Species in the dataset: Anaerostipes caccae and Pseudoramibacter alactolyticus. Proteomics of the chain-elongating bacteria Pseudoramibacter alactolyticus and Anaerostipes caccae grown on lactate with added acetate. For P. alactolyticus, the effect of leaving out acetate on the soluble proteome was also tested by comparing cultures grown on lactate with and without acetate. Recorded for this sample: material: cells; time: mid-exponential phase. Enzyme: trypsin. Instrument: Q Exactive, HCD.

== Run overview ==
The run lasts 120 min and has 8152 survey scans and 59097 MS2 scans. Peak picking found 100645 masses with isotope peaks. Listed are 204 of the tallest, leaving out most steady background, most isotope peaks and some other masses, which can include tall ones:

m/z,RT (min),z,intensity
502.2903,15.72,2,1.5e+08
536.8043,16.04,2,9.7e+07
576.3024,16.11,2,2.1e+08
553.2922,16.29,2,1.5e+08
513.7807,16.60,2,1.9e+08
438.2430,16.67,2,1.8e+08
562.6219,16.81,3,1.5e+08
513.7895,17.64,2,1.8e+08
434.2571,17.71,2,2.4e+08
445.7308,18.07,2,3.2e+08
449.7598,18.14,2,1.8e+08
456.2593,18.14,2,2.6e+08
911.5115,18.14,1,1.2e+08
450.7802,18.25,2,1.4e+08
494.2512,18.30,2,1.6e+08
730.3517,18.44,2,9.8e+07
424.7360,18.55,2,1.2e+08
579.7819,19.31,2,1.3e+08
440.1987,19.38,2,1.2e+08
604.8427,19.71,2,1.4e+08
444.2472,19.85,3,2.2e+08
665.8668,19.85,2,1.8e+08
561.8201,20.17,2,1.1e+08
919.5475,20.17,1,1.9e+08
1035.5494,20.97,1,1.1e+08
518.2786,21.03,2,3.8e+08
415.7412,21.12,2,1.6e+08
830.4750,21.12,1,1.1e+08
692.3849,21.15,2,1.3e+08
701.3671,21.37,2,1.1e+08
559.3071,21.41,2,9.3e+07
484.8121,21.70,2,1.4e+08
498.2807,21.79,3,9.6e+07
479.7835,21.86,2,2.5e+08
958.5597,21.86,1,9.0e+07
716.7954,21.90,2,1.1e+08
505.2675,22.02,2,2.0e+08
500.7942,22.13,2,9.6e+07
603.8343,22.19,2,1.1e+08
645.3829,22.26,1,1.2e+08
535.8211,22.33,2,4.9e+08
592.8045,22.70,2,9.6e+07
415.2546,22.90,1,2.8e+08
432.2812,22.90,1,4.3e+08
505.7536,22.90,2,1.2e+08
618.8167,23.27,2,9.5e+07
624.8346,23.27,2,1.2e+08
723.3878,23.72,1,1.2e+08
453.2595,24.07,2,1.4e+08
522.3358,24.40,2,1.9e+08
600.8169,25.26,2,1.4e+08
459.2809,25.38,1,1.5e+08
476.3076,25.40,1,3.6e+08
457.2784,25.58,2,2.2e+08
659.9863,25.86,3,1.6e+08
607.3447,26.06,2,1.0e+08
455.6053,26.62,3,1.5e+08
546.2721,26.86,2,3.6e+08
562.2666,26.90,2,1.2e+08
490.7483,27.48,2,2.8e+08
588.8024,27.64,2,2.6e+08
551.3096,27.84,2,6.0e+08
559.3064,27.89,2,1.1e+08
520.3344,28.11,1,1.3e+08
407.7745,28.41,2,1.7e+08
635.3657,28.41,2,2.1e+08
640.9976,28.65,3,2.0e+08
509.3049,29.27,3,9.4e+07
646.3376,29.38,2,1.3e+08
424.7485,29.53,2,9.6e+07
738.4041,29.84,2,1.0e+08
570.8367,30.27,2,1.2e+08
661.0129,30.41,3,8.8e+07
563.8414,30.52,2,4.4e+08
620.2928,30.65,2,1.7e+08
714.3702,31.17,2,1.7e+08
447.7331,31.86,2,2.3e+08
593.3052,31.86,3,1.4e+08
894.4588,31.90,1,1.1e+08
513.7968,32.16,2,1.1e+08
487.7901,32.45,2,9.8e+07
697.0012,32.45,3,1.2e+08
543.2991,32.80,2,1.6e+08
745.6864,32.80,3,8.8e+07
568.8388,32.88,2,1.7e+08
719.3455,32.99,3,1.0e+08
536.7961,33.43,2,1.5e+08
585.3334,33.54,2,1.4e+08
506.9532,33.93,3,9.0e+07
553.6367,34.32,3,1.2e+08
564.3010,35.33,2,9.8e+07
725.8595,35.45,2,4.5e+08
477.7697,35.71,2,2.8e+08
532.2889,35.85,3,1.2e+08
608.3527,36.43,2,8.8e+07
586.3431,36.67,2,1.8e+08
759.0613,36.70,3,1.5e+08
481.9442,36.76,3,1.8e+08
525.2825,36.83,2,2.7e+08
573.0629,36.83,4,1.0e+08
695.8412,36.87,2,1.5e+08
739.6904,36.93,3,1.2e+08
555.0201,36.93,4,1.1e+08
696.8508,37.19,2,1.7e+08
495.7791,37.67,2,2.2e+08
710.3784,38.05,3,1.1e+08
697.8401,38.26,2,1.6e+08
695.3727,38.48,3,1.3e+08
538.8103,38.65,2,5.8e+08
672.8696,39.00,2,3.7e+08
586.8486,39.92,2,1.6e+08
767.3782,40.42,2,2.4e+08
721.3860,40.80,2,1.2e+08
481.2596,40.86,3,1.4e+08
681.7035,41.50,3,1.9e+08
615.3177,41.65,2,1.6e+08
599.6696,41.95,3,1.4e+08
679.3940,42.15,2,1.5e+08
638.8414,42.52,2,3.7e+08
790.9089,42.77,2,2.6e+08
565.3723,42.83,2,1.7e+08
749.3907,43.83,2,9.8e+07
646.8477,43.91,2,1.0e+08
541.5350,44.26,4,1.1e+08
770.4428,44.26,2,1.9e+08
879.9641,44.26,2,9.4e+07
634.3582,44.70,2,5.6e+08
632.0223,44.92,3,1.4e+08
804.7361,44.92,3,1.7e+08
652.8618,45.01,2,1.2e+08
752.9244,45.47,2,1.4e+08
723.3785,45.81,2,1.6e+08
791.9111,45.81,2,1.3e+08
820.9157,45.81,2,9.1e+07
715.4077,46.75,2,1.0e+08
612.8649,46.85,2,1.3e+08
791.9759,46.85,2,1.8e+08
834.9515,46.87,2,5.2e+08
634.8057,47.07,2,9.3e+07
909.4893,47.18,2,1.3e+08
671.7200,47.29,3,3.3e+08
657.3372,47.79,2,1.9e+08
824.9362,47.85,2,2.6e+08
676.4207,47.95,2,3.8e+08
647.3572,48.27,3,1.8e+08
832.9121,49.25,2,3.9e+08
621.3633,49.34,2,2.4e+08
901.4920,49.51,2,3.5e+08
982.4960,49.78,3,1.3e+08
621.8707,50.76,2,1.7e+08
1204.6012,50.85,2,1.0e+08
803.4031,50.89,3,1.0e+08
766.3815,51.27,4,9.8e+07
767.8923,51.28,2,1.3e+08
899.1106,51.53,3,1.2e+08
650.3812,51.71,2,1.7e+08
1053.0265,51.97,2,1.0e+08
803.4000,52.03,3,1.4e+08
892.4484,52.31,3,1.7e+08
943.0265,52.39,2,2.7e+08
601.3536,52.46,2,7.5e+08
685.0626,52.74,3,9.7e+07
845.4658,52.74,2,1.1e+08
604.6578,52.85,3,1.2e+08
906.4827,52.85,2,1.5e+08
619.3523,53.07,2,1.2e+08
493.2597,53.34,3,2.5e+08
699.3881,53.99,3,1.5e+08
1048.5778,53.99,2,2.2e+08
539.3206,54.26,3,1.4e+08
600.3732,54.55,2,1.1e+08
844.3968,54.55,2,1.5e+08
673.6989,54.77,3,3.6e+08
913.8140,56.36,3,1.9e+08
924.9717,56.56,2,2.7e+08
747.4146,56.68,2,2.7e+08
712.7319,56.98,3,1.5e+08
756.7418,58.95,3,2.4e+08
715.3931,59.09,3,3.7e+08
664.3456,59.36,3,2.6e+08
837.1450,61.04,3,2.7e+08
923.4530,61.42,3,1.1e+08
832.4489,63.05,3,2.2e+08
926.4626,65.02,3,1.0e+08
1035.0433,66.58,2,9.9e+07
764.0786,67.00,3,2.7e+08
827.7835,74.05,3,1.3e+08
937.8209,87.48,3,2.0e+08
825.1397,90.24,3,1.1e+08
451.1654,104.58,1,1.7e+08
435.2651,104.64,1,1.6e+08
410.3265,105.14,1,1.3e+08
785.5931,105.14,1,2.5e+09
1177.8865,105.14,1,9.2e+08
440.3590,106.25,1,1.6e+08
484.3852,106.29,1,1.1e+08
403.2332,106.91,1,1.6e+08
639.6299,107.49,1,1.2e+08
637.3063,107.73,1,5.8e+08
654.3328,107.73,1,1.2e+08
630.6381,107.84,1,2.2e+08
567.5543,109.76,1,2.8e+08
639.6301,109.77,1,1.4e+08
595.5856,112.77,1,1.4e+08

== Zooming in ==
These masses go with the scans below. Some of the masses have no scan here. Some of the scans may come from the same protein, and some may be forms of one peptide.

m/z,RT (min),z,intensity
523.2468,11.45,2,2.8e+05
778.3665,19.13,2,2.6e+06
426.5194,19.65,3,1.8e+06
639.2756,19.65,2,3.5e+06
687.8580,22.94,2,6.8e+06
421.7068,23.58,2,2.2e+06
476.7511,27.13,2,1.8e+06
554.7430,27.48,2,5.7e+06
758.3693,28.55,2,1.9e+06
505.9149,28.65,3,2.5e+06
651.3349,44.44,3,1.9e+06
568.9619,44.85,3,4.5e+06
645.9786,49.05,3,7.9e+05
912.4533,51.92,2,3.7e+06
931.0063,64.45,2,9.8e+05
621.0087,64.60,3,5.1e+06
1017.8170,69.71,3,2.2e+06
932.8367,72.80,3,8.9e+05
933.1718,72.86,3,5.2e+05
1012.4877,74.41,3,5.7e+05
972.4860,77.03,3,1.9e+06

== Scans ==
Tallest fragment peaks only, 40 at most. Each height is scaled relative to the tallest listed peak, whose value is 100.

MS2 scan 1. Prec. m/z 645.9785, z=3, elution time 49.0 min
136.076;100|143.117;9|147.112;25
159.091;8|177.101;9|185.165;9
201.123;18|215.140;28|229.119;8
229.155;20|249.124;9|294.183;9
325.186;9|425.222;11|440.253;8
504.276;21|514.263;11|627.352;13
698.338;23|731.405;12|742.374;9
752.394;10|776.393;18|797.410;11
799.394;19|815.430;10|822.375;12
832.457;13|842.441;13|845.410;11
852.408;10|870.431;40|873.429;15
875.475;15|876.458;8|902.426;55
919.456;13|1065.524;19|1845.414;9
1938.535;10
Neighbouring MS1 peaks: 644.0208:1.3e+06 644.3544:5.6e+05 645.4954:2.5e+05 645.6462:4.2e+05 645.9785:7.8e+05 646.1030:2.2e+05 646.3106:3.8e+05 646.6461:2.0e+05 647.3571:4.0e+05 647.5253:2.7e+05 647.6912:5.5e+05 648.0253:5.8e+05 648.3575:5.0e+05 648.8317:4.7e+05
Best hit: KANEALDGAYGFC(+57.02)IMFK via the M+1 peak [high]
Peak assignments: 136.076 -> imm. Y, 902.426 -> y7, 870.431 -> b9, 147.112 -> y1, 698.338 -> y5, 799.394 -> b8, 201.123 -> int(LD-CO), 627.352 -> b6, 842.441 -> a9, 845.410 -> y6, 514.263 -> b5, 425.222 -> y3, 294.183 -> y2, 249.124 -> b5-NH3++, 742.374 -> b7, 229.119 -> int(LD)

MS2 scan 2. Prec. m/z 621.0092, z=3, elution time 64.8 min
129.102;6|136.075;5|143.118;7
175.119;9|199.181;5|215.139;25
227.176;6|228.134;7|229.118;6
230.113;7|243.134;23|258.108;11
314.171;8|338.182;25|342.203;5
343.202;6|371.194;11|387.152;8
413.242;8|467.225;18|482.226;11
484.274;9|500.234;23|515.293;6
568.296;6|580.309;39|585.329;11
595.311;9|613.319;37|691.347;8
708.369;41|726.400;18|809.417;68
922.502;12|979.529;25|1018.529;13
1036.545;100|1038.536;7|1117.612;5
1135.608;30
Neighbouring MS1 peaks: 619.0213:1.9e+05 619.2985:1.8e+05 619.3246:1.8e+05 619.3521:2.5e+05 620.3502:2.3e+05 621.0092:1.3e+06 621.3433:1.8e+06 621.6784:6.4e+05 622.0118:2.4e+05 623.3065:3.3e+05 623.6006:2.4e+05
Best hit: LEAADILVGGLTQLEYR [high]
Peak assignments: 1036.545 -> y9, 809.417 -> y6, 708.369 -> y5, 580.309 -> y4, 613.319 -> b6, 1135.608 -> y10, 215.139 -> a2, 979.529 -> y8, 338.182 -> y2, 500.234 -> b5, 243.134 -> b2, 726.400 -> b7, 467.225 -> y3, 1018.529 -> y9-H2O, 922.502 -> y7, 371.194 -> int(QLE), 258.108 -> int(AAD), 482.226 -> b5-H2O, 595.311 -> b6-H2O, 175.119 -> y1, 691.347 -> y5-NH3, 314.171 -> b3, 387.152 -> int(EAAD), 413.242 -> int(ADIL), 230.113 -> int(TQ), 228.134 -> int(GGL), 229.118 -> int(DI), 227.176 -> int(IL), 136.075 -> imm. Y, 342.203 -> int(DIL), 199.181 -> int(IL-CO)

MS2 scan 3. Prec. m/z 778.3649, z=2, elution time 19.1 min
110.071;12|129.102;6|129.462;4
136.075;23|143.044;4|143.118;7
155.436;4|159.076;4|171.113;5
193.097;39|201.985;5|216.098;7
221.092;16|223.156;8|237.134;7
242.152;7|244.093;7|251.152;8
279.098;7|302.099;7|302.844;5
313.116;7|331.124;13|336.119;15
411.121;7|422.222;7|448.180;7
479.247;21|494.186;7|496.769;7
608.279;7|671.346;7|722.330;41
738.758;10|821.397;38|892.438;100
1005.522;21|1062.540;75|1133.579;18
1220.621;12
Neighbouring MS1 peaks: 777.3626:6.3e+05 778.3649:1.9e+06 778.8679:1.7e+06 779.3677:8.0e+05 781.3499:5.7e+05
Best hit: GYDSAGIAVNEGSSTK [high]
Peak assignments: 892.438 -> y9, 1062.540 -> y11, 722.330 -> y7, 193.097 -> a2, 821.397 -> y8, 136.075 -> imm. Y, 479.247 -> y5, 1005.522 -> y10, 1133.579 -> y12, 221.092 -> b2, 336.119 -> b3, 331.124 -> int(DSAG), 1220.621 -> y13, 216.098 -> int(SAG), 242.152 -> int(AGI), 143.118 -> int(GI-CO), 494.186 -> b5, 279.098 -> int(YD), 422.222 -> y4, 244.093 -> int(NE), 608.279 -> y6, 129.102 -> y1-H2O, 171.113 -> int(GI), 159.076 -> int(SA)

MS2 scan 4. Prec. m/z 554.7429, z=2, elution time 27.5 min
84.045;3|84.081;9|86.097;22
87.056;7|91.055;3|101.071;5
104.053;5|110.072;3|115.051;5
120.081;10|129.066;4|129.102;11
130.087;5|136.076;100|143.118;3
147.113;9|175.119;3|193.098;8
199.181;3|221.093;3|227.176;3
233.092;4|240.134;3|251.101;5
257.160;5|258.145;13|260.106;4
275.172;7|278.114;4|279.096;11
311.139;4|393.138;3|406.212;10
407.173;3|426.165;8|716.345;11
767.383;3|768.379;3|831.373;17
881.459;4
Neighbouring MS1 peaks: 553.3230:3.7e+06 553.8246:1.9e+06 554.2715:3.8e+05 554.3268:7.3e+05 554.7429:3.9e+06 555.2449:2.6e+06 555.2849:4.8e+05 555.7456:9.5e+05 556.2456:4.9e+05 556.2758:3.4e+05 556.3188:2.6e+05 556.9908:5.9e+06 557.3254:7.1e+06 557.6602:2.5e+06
Best hit: GGYDYFMQK [high]
Peak assignments: 136.076 -> imm. Y, 831.373 -> y6, 258.145 -> y2-NH3, 129.102 -> y1-H2O, 716.345 -> y5, 279.096 -> int(YD), 406.212 -> y3, 120.081 -> imm. F, 147.113 -> y1, 84.081 -> imm. K-NH3, 426.165 -> int(DYF), 193.098 -> int(GY-CO), 87.056 -> a2, 275.172 -> y2, 130.087 -> y1-NH3, 251.101 -> int(YD-CO), 104.053 -> imm. M, 257.160 -> y2-H2O, 115.051 -> b2, 101.071 -> imm. Q, 260.106 -> b3-H2O, 311.139 -> int(YF), 278.114 -> b3, 393.138 -> b4, 84.045 -> imm. Q-NH3, 221.093 -> int(GY), 407.173 -> int(FMQ)

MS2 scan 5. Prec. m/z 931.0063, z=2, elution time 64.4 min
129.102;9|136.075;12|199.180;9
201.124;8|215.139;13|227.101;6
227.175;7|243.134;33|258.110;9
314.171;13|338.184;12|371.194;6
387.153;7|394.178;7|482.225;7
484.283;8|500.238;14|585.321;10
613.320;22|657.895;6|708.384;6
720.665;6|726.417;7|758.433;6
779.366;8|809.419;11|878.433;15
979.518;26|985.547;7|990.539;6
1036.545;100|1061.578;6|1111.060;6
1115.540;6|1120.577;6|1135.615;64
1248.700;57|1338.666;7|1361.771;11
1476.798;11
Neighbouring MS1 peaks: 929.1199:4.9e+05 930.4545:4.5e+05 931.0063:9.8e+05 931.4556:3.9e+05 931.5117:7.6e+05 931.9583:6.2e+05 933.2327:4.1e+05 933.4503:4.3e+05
Same neutral mass as scan 2, in a different charge state and at about the same time. The peaks in common include scan 2's b3, b5, b6, y2, y6, y8, y9 and y10.
Best hit: LEAADILVGGLTQLEYR [high]
Peak assignments: 1036.545 -> y9, 1135.615 -> y10, 1248.700 -> y11, 243.134 -> b2, 979.518 -> y8, 613.320 -> b6, 500.238 -> b5, 215.139 -> a2, 314.171 -> b3, 338.184 -> y2, 136.075 -> imm. Y, 809.419 -> y6, 1361.771 -> y12, 1476.798 -> y13, 258.110 -> int(AAD), 199.180 -> int(IL-CO), 482.225 -> b5-H2O, 227.175 -> int(IL), 387.153 -> int(EAAD), 371.194 -> int(QLE), 708.384 -> b7-H2O

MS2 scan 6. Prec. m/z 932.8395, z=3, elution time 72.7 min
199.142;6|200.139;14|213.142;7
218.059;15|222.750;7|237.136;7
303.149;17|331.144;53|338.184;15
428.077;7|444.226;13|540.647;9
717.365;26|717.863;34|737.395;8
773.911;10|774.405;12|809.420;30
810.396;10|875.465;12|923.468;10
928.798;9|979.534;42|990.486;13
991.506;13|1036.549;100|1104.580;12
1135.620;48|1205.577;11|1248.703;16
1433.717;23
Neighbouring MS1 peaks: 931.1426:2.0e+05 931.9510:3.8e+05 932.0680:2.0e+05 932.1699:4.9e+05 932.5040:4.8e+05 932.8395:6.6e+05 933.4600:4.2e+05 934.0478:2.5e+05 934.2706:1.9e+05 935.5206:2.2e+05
Best hit: C(+57.02)GIIGFTGKLEAADILVGGLTQLEYR via the M+2 peak [fairly high]
Peak assignments: 1036.549 -> y9, 331.144 -> b3, 1135.620 -> y10, 979.534 -> y8, 717.863 -> b14++ M+1, 809.420 -> y6, 717.365 -> b14++, 1433.717 -> b14, 303.149 -> a3, 1248.703 -> y11, 338.184 -> y2, 218.059 -> b2, 444.226 -> b4, 773.911 -> b15++

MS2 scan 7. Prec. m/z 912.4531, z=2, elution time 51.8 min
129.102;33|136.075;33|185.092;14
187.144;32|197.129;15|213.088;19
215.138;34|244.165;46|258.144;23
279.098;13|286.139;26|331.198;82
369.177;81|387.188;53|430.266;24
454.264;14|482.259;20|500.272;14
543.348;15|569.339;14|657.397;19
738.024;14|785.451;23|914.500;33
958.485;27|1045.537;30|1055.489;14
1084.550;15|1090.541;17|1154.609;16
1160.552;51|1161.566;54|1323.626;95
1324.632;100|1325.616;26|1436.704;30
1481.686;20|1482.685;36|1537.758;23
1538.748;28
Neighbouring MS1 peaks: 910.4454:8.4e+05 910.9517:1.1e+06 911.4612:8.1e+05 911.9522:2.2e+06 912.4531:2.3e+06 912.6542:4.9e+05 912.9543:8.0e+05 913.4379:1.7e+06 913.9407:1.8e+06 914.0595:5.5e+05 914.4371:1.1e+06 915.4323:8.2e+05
Best hit: DGITLYDMEQNIVSPK via the M+1 peak [high]
Peak assignments: 1324.632 -> y11 M+1, 1323.626 -> y11, 331.198 -> y3, 369.177 -> b4-H2O, 387.188 -> b4, 1160.552 -> y10, 244.165 -> y2, 215.138 -> int(IT), 136.075 -> imm. Y, 129.102 -> y1-H2O, 914.500 -> y8, 187.144 -> int(IT-CO), 1045.537 -> y9, 1436.704 -> y12, 1538.748 -> y13 M+1, 286.139 -> b3, 430.266 -> y4, 258.144 -> a3, 785.451 -> y7, 1537.758 -> y13, 482.259 -> b5-H2O, 657.397 -> y6, 543.348 -> y5, 197.129 -> int(IT-H2O), 500.272 -> b5, 185.092 -> int(SP), 279.098 -> int(YD)

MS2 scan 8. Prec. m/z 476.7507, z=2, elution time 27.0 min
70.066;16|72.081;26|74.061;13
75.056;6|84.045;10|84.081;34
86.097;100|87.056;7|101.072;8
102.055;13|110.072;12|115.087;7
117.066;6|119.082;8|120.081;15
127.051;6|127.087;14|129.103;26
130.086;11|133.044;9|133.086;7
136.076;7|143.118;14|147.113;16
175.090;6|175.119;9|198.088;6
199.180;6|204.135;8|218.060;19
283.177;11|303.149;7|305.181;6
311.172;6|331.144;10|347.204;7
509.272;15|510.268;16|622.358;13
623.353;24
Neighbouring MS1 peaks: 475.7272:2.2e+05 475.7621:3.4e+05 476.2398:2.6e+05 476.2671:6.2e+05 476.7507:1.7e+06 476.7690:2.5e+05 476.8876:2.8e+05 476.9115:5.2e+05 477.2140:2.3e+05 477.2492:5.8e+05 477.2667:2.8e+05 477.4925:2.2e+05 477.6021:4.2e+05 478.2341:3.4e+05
Best hit: C(+57.02)GIIGFTGK [high]
Peak assignments: 86.097 -> imm. L/I, 84.081 -> imm. K-NH3, 129.103 -> y1-H2O, 218.060 -> b2, 147.113 -> y1, 120.081 -> imm. F, 509.272 -> y5, 622.358 -> y6, 74.061 -> imm. T, 130.086 -> y1-NH3, 331.144 -> b3, 133.044 -> a1, 204.135 -> y2, 303.149 -> a3, 305.181 -> y3

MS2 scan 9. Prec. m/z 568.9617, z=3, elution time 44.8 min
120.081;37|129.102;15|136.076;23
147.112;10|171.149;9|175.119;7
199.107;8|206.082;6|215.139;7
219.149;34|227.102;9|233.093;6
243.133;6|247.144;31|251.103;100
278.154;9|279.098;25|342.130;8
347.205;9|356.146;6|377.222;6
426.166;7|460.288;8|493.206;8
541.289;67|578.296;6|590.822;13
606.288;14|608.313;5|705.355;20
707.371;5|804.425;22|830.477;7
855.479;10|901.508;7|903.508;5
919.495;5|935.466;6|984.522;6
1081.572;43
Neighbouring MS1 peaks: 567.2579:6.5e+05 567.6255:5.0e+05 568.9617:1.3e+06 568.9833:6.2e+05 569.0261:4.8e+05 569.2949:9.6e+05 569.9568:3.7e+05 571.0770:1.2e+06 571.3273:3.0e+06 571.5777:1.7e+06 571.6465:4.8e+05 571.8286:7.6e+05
Best hit: DYFVVPEEHIVVMK [high]
Peak assignments: 251.103 -> a2, 541.289 -> y9++, 1081.572 -> y9, 120.081 -> imm. F, 219.149 -> int(FV-CO), 247.144 -> int(FV), 279.098 -> b2, 136.076 -> imm. Y, 705.355 -> b12-H2O++, 129.102 -> y1-H2O, 606.288 -> b5-H2O, 590.822 -> y10++, 855.479 -> y7, 147.112 -> y1, 278.154 -> y2, 227.102 -> int(PE), 199.107 -> int(PE-CO), 493.206 -> int(PEEH), 426.166 -> b3, 984.522 -> y8, 377.222 -> y3, 356.146 -> int(PEE)

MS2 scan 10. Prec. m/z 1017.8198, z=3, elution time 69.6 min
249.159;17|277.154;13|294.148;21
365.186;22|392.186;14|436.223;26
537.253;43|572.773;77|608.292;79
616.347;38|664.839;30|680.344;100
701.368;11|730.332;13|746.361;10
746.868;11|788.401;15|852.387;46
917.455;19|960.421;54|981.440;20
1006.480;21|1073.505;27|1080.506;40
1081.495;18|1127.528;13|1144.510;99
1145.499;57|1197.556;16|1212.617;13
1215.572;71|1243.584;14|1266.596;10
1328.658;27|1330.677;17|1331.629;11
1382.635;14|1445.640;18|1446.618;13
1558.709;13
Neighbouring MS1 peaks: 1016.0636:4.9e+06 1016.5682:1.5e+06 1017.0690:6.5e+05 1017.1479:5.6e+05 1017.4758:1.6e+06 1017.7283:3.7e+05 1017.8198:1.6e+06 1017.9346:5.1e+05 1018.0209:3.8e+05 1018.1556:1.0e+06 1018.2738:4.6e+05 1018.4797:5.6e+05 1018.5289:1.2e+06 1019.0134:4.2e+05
Best hit: TPVSETDTEIAALYLDSVYEGDPFAAM(+15.99)K via the M+2 peak [high]
Peak assignments: 680.344 -> y6, 1144.510 -> y10, 1215.572 -> b12, 960.421 -> b9, 852.387 -> y8, 1080.506 -> y10-CH4SO, 616.347 -> y6-CH4SO, 1073.505 -> b10, 1328.658 -> b13, 436.223 -> y4, 365.186 -> y3, 294.148 -> y2, 981.440 -> y9, 1445.640 -> y13, 249.159 -> int(LY-CO), 1197.556 -> b12-H2O, 1243.584 -> y11, 277.154 -> int(LY), 1558.709 -> y14, 730.332 -> b7, 1266.596 -> y12-CH4SO

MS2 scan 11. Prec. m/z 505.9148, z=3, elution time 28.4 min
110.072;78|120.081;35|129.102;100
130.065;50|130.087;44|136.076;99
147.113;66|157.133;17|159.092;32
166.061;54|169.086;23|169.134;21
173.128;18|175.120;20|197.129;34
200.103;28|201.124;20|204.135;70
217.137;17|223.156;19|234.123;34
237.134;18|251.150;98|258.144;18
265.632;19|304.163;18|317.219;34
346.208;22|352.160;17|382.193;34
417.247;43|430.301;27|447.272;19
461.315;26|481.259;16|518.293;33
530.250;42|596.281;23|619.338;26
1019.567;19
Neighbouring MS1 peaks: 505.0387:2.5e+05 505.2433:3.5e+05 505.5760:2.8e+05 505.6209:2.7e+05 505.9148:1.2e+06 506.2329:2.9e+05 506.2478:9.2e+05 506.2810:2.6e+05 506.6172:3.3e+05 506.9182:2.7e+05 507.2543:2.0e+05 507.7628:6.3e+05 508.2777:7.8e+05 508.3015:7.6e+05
Best hit: MLHVDWDTTAAQK [high]
Peak assignments: 129.102 -> y1-H2O, 110.072 -> imm. H, 147.113 -> y1, 130.087 -> y1-NH3, 417.247 -> y4, 382.193 -> b3, 518.293 -> y5, 159.092 -> imm. W, 619.338 -> y6, 596.281 -> b5, 346.208 -> y3, 258.144 -> y2-NH3, 217.137 -> a2, 352.160 -> int(HVD), 481.259 -> b4

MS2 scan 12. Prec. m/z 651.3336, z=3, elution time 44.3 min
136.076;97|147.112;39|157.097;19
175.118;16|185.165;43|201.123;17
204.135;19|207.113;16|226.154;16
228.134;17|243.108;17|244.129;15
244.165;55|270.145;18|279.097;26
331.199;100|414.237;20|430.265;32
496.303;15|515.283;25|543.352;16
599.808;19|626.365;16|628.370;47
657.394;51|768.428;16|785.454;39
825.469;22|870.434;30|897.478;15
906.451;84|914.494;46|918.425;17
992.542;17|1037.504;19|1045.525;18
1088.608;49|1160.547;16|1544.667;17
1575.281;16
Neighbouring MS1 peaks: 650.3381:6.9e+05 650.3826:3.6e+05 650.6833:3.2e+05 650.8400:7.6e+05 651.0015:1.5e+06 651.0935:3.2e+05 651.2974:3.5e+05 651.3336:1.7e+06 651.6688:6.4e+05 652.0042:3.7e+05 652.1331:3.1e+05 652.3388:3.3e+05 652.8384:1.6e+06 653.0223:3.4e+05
Best hit: KDGITLYDMEQNIVSPK via the M+1 peak [high]
Peak assignments: 331.199 -> y3, 136.076 -> imm. Y, 906.451 -> b8, 244.165 -> y2, 657.394 -> y6, 628.370 -> b6, 914.494 -> y8, 147.112 -> y1, 785.454 -> y7, 430.265 -> y4, 279.097 -> int(YD), 515.283 -> b5, 414.237 -> b4, 1037.504 -> b9, 157.097 -> y3-H2O++, 1045.525 -> y9, 243.108 -> int(QN), 228.134 -> int(NI), 543.352 -> y5, 1160.547 -> y10, 226.154 -> y2-H2O, 768.428 -> y7-NH3, 244.129 -> b2, 897.478 -> y8-NH3

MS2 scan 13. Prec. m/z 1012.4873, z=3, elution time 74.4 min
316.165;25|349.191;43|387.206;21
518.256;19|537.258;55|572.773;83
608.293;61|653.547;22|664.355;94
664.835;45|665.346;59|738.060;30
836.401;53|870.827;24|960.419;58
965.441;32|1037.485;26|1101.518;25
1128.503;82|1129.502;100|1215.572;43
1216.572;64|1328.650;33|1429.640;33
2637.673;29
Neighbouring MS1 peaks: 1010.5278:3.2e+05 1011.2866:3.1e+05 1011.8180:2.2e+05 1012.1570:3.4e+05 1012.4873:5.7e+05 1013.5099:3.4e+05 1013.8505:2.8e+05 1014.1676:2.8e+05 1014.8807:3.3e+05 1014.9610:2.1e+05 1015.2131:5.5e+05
Best hit: TPVSETDTEIAALYLDSVYEGDPFAAMK via the M+2 peak [fairly high]
Peak assignments: 1129.502 -> y10 M+1, 664.355 -> y6, 1128.503 -> y10, 1216.572 -> b12 M+1, 960.419 -> b9, 836.401 -> y8, 1215.572 -> b12, 349.191 -> y3, 1328.650 -> b13, 1429.640 -> y13, 965.441 -> y9, 316.165 -> int(PFA), 387.206 -> int(PFAA)

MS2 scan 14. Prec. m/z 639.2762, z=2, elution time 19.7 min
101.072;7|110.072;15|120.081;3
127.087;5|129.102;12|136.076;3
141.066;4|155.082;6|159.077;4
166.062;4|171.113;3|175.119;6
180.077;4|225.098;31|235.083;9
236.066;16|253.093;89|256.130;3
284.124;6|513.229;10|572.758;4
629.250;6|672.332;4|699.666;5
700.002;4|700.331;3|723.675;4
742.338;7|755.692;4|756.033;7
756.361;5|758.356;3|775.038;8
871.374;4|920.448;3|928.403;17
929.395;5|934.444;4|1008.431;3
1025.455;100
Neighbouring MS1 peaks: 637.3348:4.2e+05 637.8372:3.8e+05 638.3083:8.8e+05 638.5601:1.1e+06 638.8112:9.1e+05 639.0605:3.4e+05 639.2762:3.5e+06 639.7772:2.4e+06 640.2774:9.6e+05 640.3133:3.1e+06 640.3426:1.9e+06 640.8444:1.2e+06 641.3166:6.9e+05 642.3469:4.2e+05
Best hit: DHPGEIYC(+57.02)MR [high]
Peak assignments: 1025.455 -> y8, 253.093 -> b2, 225.098 -> a2, 928.403 -> y7, 110.072 -> imm. H, 513.229 -> y8++, 235.083 -> b2-H2O, 742.338 -> y5, 175.119 -> y1, 629.250 -> y4, 155.082 -> int(PG), 284.124 -> int(PGE), 127.087 -> int(PG-CO), 871.374 -> y6, 572.758 -> y9-H2O++, 136.076 -> imm. Y, 1008.431 -> y8-NH3

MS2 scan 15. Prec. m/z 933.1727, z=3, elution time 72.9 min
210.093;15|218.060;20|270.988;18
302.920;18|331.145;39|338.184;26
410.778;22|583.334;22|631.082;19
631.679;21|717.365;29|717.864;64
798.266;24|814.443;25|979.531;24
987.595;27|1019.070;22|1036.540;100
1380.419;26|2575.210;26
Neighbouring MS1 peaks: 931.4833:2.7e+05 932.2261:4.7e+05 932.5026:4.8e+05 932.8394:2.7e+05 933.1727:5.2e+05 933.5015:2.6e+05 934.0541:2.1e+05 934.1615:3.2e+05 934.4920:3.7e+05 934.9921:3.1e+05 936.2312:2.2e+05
Best hit: C(+57.02)GIIGFTGKLEAADILVGGLTQLEYR via the M+3 peak [low]
Peak assignments: 1036.540 -> y9, 717.864 -> b14++ M+1, 331.145 -> b3, 717.365 -> b14++, 338.184 -> y2, 979.531 -> y8, 218.060 -> b2

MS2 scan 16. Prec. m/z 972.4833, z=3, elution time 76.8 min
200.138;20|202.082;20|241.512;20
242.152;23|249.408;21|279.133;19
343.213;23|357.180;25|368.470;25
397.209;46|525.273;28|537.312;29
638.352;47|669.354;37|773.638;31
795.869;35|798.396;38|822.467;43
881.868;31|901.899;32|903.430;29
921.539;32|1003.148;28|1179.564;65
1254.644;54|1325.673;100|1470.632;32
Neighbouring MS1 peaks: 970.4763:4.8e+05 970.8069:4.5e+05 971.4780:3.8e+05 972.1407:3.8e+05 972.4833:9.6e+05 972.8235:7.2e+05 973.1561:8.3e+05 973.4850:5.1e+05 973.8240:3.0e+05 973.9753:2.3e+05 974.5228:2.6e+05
Best hit: NSSPLVATSTEDGAFIASDMVALLQYSK [fairly high]
Peak assignments: 1325.673 -> y12, 1254.644 -> y11, 638.352 -> y5, 397.209 -> y3, 822.467 -> y7, 669.354 -> b7, 921.539 -> y8, 525.273 -> y4, 242.152 -> int(LQ), 202.082 -> b2

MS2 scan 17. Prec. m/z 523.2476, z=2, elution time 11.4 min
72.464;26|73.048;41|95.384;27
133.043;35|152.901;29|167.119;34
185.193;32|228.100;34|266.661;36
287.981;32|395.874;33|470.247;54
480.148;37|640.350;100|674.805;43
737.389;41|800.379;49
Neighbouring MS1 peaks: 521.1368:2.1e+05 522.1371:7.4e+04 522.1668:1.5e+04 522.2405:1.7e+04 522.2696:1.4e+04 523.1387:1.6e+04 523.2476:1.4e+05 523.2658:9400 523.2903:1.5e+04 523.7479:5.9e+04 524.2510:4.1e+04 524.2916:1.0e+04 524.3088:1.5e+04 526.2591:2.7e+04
Best hit: SGTC(+57.02)GIGHTR [fairly high]
Peak assignments: 640.350 -> y6, 470.247 -> y4, 800.379 -> y7, 133.043 -> imm. C(cam), 228.100 -> b3-H2O

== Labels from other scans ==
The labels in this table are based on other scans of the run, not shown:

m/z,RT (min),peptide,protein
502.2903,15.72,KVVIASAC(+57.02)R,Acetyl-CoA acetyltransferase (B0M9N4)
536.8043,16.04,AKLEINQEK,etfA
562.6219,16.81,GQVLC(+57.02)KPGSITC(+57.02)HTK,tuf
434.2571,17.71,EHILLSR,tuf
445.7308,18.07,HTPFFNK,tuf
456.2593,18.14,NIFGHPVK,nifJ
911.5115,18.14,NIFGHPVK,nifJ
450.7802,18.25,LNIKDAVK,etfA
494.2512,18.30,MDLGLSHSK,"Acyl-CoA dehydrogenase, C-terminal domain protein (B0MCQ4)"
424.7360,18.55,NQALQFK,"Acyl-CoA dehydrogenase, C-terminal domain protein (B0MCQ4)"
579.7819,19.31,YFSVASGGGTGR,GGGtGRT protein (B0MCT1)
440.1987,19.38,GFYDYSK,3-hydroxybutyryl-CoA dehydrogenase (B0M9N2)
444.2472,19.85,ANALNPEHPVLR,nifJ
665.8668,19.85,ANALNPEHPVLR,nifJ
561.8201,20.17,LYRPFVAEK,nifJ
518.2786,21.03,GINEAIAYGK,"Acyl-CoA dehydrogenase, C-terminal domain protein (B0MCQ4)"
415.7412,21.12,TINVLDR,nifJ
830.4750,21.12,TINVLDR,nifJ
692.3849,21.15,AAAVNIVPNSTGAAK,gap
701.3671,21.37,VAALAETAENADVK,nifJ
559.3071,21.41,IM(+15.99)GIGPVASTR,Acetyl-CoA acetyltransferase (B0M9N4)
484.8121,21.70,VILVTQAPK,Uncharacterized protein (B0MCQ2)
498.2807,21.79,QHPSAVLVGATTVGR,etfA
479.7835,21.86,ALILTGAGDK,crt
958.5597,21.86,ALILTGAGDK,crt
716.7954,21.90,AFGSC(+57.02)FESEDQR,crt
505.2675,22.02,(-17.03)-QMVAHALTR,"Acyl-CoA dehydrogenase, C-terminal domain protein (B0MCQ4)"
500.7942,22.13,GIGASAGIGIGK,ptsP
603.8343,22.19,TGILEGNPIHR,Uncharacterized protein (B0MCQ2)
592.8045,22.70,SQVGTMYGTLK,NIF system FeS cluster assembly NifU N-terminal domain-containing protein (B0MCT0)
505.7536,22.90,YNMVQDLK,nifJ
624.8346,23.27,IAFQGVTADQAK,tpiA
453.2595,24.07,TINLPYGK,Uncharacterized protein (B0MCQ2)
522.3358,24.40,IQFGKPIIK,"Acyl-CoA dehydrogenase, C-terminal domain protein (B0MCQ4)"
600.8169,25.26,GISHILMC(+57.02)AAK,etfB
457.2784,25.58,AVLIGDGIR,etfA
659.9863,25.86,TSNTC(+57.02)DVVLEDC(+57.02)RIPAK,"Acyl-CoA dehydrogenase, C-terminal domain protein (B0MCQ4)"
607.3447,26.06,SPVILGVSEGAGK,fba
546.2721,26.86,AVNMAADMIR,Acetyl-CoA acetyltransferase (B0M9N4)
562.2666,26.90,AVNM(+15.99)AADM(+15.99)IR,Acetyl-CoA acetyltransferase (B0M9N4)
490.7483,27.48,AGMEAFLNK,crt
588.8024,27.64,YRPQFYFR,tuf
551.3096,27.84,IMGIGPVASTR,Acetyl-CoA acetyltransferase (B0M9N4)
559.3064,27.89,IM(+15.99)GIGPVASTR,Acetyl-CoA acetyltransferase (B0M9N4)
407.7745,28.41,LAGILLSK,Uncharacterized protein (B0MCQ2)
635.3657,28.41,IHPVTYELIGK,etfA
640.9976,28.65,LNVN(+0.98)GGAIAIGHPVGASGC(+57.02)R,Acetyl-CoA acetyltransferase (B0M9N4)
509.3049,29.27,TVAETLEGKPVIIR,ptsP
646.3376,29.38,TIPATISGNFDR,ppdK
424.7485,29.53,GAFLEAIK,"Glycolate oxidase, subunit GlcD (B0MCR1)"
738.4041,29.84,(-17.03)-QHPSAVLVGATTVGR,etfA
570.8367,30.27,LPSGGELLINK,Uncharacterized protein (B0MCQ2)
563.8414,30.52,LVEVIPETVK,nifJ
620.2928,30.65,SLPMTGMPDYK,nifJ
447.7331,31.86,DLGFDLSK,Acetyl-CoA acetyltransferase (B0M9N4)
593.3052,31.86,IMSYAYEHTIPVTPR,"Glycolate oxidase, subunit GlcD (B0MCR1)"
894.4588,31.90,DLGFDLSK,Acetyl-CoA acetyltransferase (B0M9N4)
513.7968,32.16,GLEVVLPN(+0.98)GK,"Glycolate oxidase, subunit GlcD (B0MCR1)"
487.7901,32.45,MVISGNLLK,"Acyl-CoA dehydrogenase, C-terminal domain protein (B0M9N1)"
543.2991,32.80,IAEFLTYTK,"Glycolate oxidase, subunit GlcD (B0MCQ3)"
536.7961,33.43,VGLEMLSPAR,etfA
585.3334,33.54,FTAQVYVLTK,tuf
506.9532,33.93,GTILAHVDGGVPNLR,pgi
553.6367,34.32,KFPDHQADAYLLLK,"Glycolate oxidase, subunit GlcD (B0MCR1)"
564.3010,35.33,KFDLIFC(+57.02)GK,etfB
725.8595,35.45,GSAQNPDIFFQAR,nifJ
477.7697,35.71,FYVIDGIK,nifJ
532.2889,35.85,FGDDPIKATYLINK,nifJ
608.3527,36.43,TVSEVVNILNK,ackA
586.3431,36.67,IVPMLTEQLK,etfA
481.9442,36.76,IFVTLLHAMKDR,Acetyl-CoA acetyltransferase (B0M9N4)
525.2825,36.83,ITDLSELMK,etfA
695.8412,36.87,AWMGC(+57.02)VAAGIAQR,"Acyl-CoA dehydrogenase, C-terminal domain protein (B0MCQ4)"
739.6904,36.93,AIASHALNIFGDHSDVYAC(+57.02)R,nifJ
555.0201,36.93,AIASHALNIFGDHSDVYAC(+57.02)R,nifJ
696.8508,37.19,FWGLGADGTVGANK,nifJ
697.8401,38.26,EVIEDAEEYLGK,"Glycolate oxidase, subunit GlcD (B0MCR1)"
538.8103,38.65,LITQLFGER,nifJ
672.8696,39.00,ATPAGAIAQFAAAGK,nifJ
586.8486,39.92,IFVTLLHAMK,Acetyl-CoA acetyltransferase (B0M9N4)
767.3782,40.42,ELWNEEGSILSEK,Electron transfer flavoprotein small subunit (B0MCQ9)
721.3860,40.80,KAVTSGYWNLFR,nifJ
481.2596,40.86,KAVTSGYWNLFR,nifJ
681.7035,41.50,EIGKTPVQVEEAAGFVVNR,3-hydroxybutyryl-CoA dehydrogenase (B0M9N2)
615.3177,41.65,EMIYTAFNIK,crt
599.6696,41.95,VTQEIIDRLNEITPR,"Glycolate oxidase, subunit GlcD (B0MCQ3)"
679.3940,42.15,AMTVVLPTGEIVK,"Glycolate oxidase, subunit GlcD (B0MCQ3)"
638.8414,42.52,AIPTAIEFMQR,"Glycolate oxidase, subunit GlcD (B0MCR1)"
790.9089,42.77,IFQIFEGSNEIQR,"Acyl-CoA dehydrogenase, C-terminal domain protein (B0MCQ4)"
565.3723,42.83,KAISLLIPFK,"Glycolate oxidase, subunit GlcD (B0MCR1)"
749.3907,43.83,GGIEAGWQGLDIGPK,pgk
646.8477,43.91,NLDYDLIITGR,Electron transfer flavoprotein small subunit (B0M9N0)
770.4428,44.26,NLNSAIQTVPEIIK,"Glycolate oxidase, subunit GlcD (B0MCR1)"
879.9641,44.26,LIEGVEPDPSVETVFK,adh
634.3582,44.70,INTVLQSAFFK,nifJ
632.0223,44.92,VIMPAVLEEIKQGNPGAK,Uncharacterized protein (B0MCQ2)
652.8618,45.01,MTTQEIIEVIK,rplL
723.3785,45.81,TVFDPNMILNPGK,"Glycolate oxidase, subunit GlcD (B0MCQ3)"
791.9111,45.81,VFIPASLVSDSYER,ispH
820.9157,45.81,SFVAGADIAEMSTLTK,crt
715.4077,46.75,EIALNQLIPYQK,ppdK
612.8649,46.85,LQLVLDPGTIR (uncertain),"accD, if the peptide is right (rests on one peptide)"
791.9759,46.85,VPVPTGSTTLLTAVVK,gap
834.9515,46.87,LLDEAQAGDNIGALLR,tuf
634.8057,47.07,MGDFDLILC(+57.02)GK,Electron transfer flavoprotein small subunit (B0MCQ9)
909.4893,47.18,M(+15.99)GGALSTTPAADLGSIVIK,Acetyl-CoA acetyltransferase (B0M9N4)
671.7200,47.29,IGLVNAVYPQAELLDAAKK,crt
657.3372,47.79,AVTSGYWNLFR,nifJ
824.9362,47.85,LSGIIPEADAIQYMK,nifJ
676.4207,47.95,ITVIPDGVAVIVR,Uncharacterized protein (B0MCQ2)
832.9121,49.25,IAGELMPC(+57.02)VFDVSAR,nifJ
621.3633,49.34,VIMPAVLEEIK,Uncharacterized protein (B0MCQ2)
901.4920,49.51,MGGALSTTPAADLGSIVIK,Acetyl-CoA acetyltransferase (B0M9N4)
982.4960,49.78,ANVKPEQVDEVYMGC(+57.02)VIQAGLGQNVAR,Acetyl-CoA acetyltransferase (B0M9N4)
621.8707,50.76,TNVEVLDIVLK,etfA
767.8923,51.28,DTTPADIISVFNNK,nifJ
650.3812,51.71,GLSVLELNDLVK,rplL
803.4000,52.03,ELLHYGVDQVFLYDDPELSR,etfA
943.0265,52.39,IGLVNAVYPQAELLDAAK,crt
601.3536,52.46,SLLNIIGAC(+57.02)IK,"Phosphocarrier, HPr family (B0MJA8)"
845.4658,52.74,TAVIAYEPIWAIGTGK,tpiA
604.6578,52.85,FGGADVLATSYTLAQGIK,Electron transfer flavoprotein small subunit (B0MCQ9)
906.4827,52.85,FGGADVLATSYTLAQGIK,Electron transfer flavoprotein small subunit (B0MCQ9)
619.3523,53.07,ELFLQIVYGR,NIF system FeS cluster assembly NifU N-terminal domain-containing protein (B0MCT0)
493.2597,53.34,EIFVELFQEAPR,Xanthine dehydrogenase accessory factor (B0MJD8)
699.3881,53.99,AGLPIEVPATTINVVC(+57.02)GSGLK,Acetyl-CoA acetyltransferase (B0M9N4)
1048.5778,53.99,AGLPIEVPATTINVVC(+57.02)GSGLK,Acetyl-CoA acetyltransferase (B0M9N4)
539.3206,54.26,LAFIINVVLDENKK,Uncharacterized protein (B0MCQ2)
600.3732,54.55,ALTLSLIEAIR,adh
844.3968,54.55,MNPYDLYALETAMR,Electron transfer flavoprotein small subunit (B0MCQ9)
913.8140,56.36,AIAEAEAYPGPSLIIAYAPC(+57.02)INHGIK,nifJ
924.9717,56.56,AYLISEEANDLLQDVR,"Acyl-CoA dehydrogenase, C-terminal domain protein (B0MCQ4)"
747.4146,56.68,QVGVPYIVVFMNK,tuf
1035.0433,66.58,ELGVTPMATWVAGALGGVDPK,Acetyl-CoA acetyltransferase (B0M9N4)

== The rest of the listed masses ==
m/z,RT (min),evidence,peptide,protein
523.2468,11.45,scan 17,SGTC(+57.02)GIGHTR,glmS
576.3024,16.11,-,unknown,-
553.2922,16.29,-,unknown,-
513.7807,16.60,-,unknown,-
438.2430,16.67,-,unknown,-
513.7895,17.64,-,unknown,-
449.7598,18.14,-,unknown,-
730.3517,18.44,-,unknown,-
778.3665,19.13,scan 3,GYDSAGIAVNEGSSTK,glmS
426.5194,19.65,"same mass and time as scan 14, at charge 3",DHPGEIYC(+57.02)MR,glmS
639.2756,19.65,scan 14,DHPGEIYC(+57.02)MR,glmS
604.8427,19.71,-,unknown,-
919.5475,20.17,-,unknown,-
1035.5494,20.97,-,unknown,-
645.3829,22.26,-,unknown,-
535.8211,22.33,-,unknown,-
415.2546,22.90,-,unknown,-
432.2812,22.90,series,"probably a PEG-type polymer or detergent, one of a series 44.026 Da apart in neutral mass",-
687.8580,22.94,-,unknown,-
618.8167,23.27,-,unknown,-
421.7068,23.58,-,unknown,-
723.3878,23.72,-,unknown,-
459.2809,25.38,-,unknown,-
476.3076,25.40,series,"probably a PEG-type polymer or detergent, one of a series 44.026 Da apart in neutral mass",-
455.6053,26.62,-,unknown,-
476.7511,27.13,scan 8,C(+57.02)GIIGFTGK,glmS
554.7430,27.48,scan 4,GGYDYFMQK,glmS
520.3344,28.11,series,"probably a PEG-type polymer or detergent, one of a series 44.026 Da apart in neutral mass",-
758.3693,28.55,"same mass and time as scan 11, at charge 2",MLHVDWDTTAAQK,glmS
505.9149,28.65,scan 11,MLHVDWDTTAAQK,glmS
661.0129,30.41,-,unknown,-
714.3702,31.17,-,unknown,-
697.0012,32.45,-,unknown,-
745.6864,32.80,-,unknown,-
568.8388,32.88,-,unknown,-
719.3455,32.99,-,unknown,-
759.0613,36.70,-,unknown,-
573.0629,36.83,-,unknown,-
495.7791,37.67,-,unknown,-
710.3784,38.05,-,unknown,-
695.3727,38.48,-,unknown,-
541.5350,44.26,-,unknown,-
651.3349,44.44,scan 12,KDGITLYDMEQNIVSPK via the M+1 peak,glmS
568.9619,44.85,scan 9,DYFVVPEEHIVVMK,glmS
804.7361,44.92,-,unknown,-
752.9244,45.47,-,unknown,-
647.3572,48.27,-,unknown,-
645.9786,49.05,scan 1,KANEALDGAYGFC(+57.02)IMFK via the M+1 peak,glmS
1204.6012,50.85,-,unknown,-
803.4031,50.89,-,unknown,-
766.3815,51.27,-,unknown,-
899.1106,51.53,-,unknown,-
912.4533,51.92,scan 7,DGITLYDMEQNIVSPK via the M+1 peak,glmS
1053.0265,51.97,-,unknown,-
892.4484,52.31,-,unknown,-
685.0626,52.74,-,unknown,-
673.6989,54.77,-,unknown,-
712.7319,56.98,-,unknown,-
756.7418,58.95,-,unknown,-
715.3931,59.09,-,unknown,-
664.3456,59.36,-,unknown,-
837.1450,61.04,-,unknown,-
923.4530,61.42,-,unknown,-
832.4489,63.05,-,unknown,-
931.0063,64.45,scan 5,LEAADILVGGLTQLEYR,glmS
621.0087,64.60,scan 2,LEAADILVGGLTQLEYR,glmS
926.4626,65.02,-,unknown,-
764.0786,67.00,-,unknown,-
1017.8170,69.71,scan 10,TPVSETDTEIAALYLDSVYEGDPFAAM(+15.99)K via the M+2 peak,glmS
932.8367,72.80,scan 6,C(+57.02)GIIGFTGKLEAADILVGGLTQLEYR via the M+2 peak,glmS
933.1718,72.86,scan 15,C(+57.02)GIIGFTGKLEAADILVGGLTQLEYR via the M+3 peak (uncertain),"glmS, if the peptide is right"
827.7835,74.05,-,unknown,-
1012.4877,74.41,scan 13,TPVSETDTEIAALYLDSVYEGDPFAAMK via the M+2 peak,glmS
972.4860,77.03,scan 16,NSSPLVATSTEDGAFIASDMVALLQYSK,glmS
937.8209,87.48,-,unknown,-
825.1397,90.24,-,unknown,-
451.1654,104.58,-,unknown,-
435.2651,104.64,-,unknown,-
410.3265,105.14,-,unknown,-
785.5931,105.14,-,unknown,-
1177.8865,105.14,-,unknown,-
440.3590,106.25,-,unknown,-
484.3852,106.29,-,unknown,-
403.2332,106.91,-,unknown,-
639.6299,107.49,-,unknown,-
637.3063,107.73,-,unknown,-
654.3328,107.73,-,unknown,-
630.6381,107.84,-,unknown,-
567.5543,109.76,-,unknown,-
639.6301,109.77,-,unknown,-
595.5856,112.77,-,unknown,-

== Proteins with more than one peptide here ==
- Scans 1, 2, 3, 4, 5, 6, 7, 8, 9, 10, 11, 12, 13, 14, 16 and 17: 14 peptides of Glutamine--fructose-6-phosphate aminotransferase [isomerizing] (glmS, B0MBM7, Anaerostipes caccae). These scans cover residues 2-43, 65-74 and 118-253 of its 606 residues. Scan 15 may belong here too.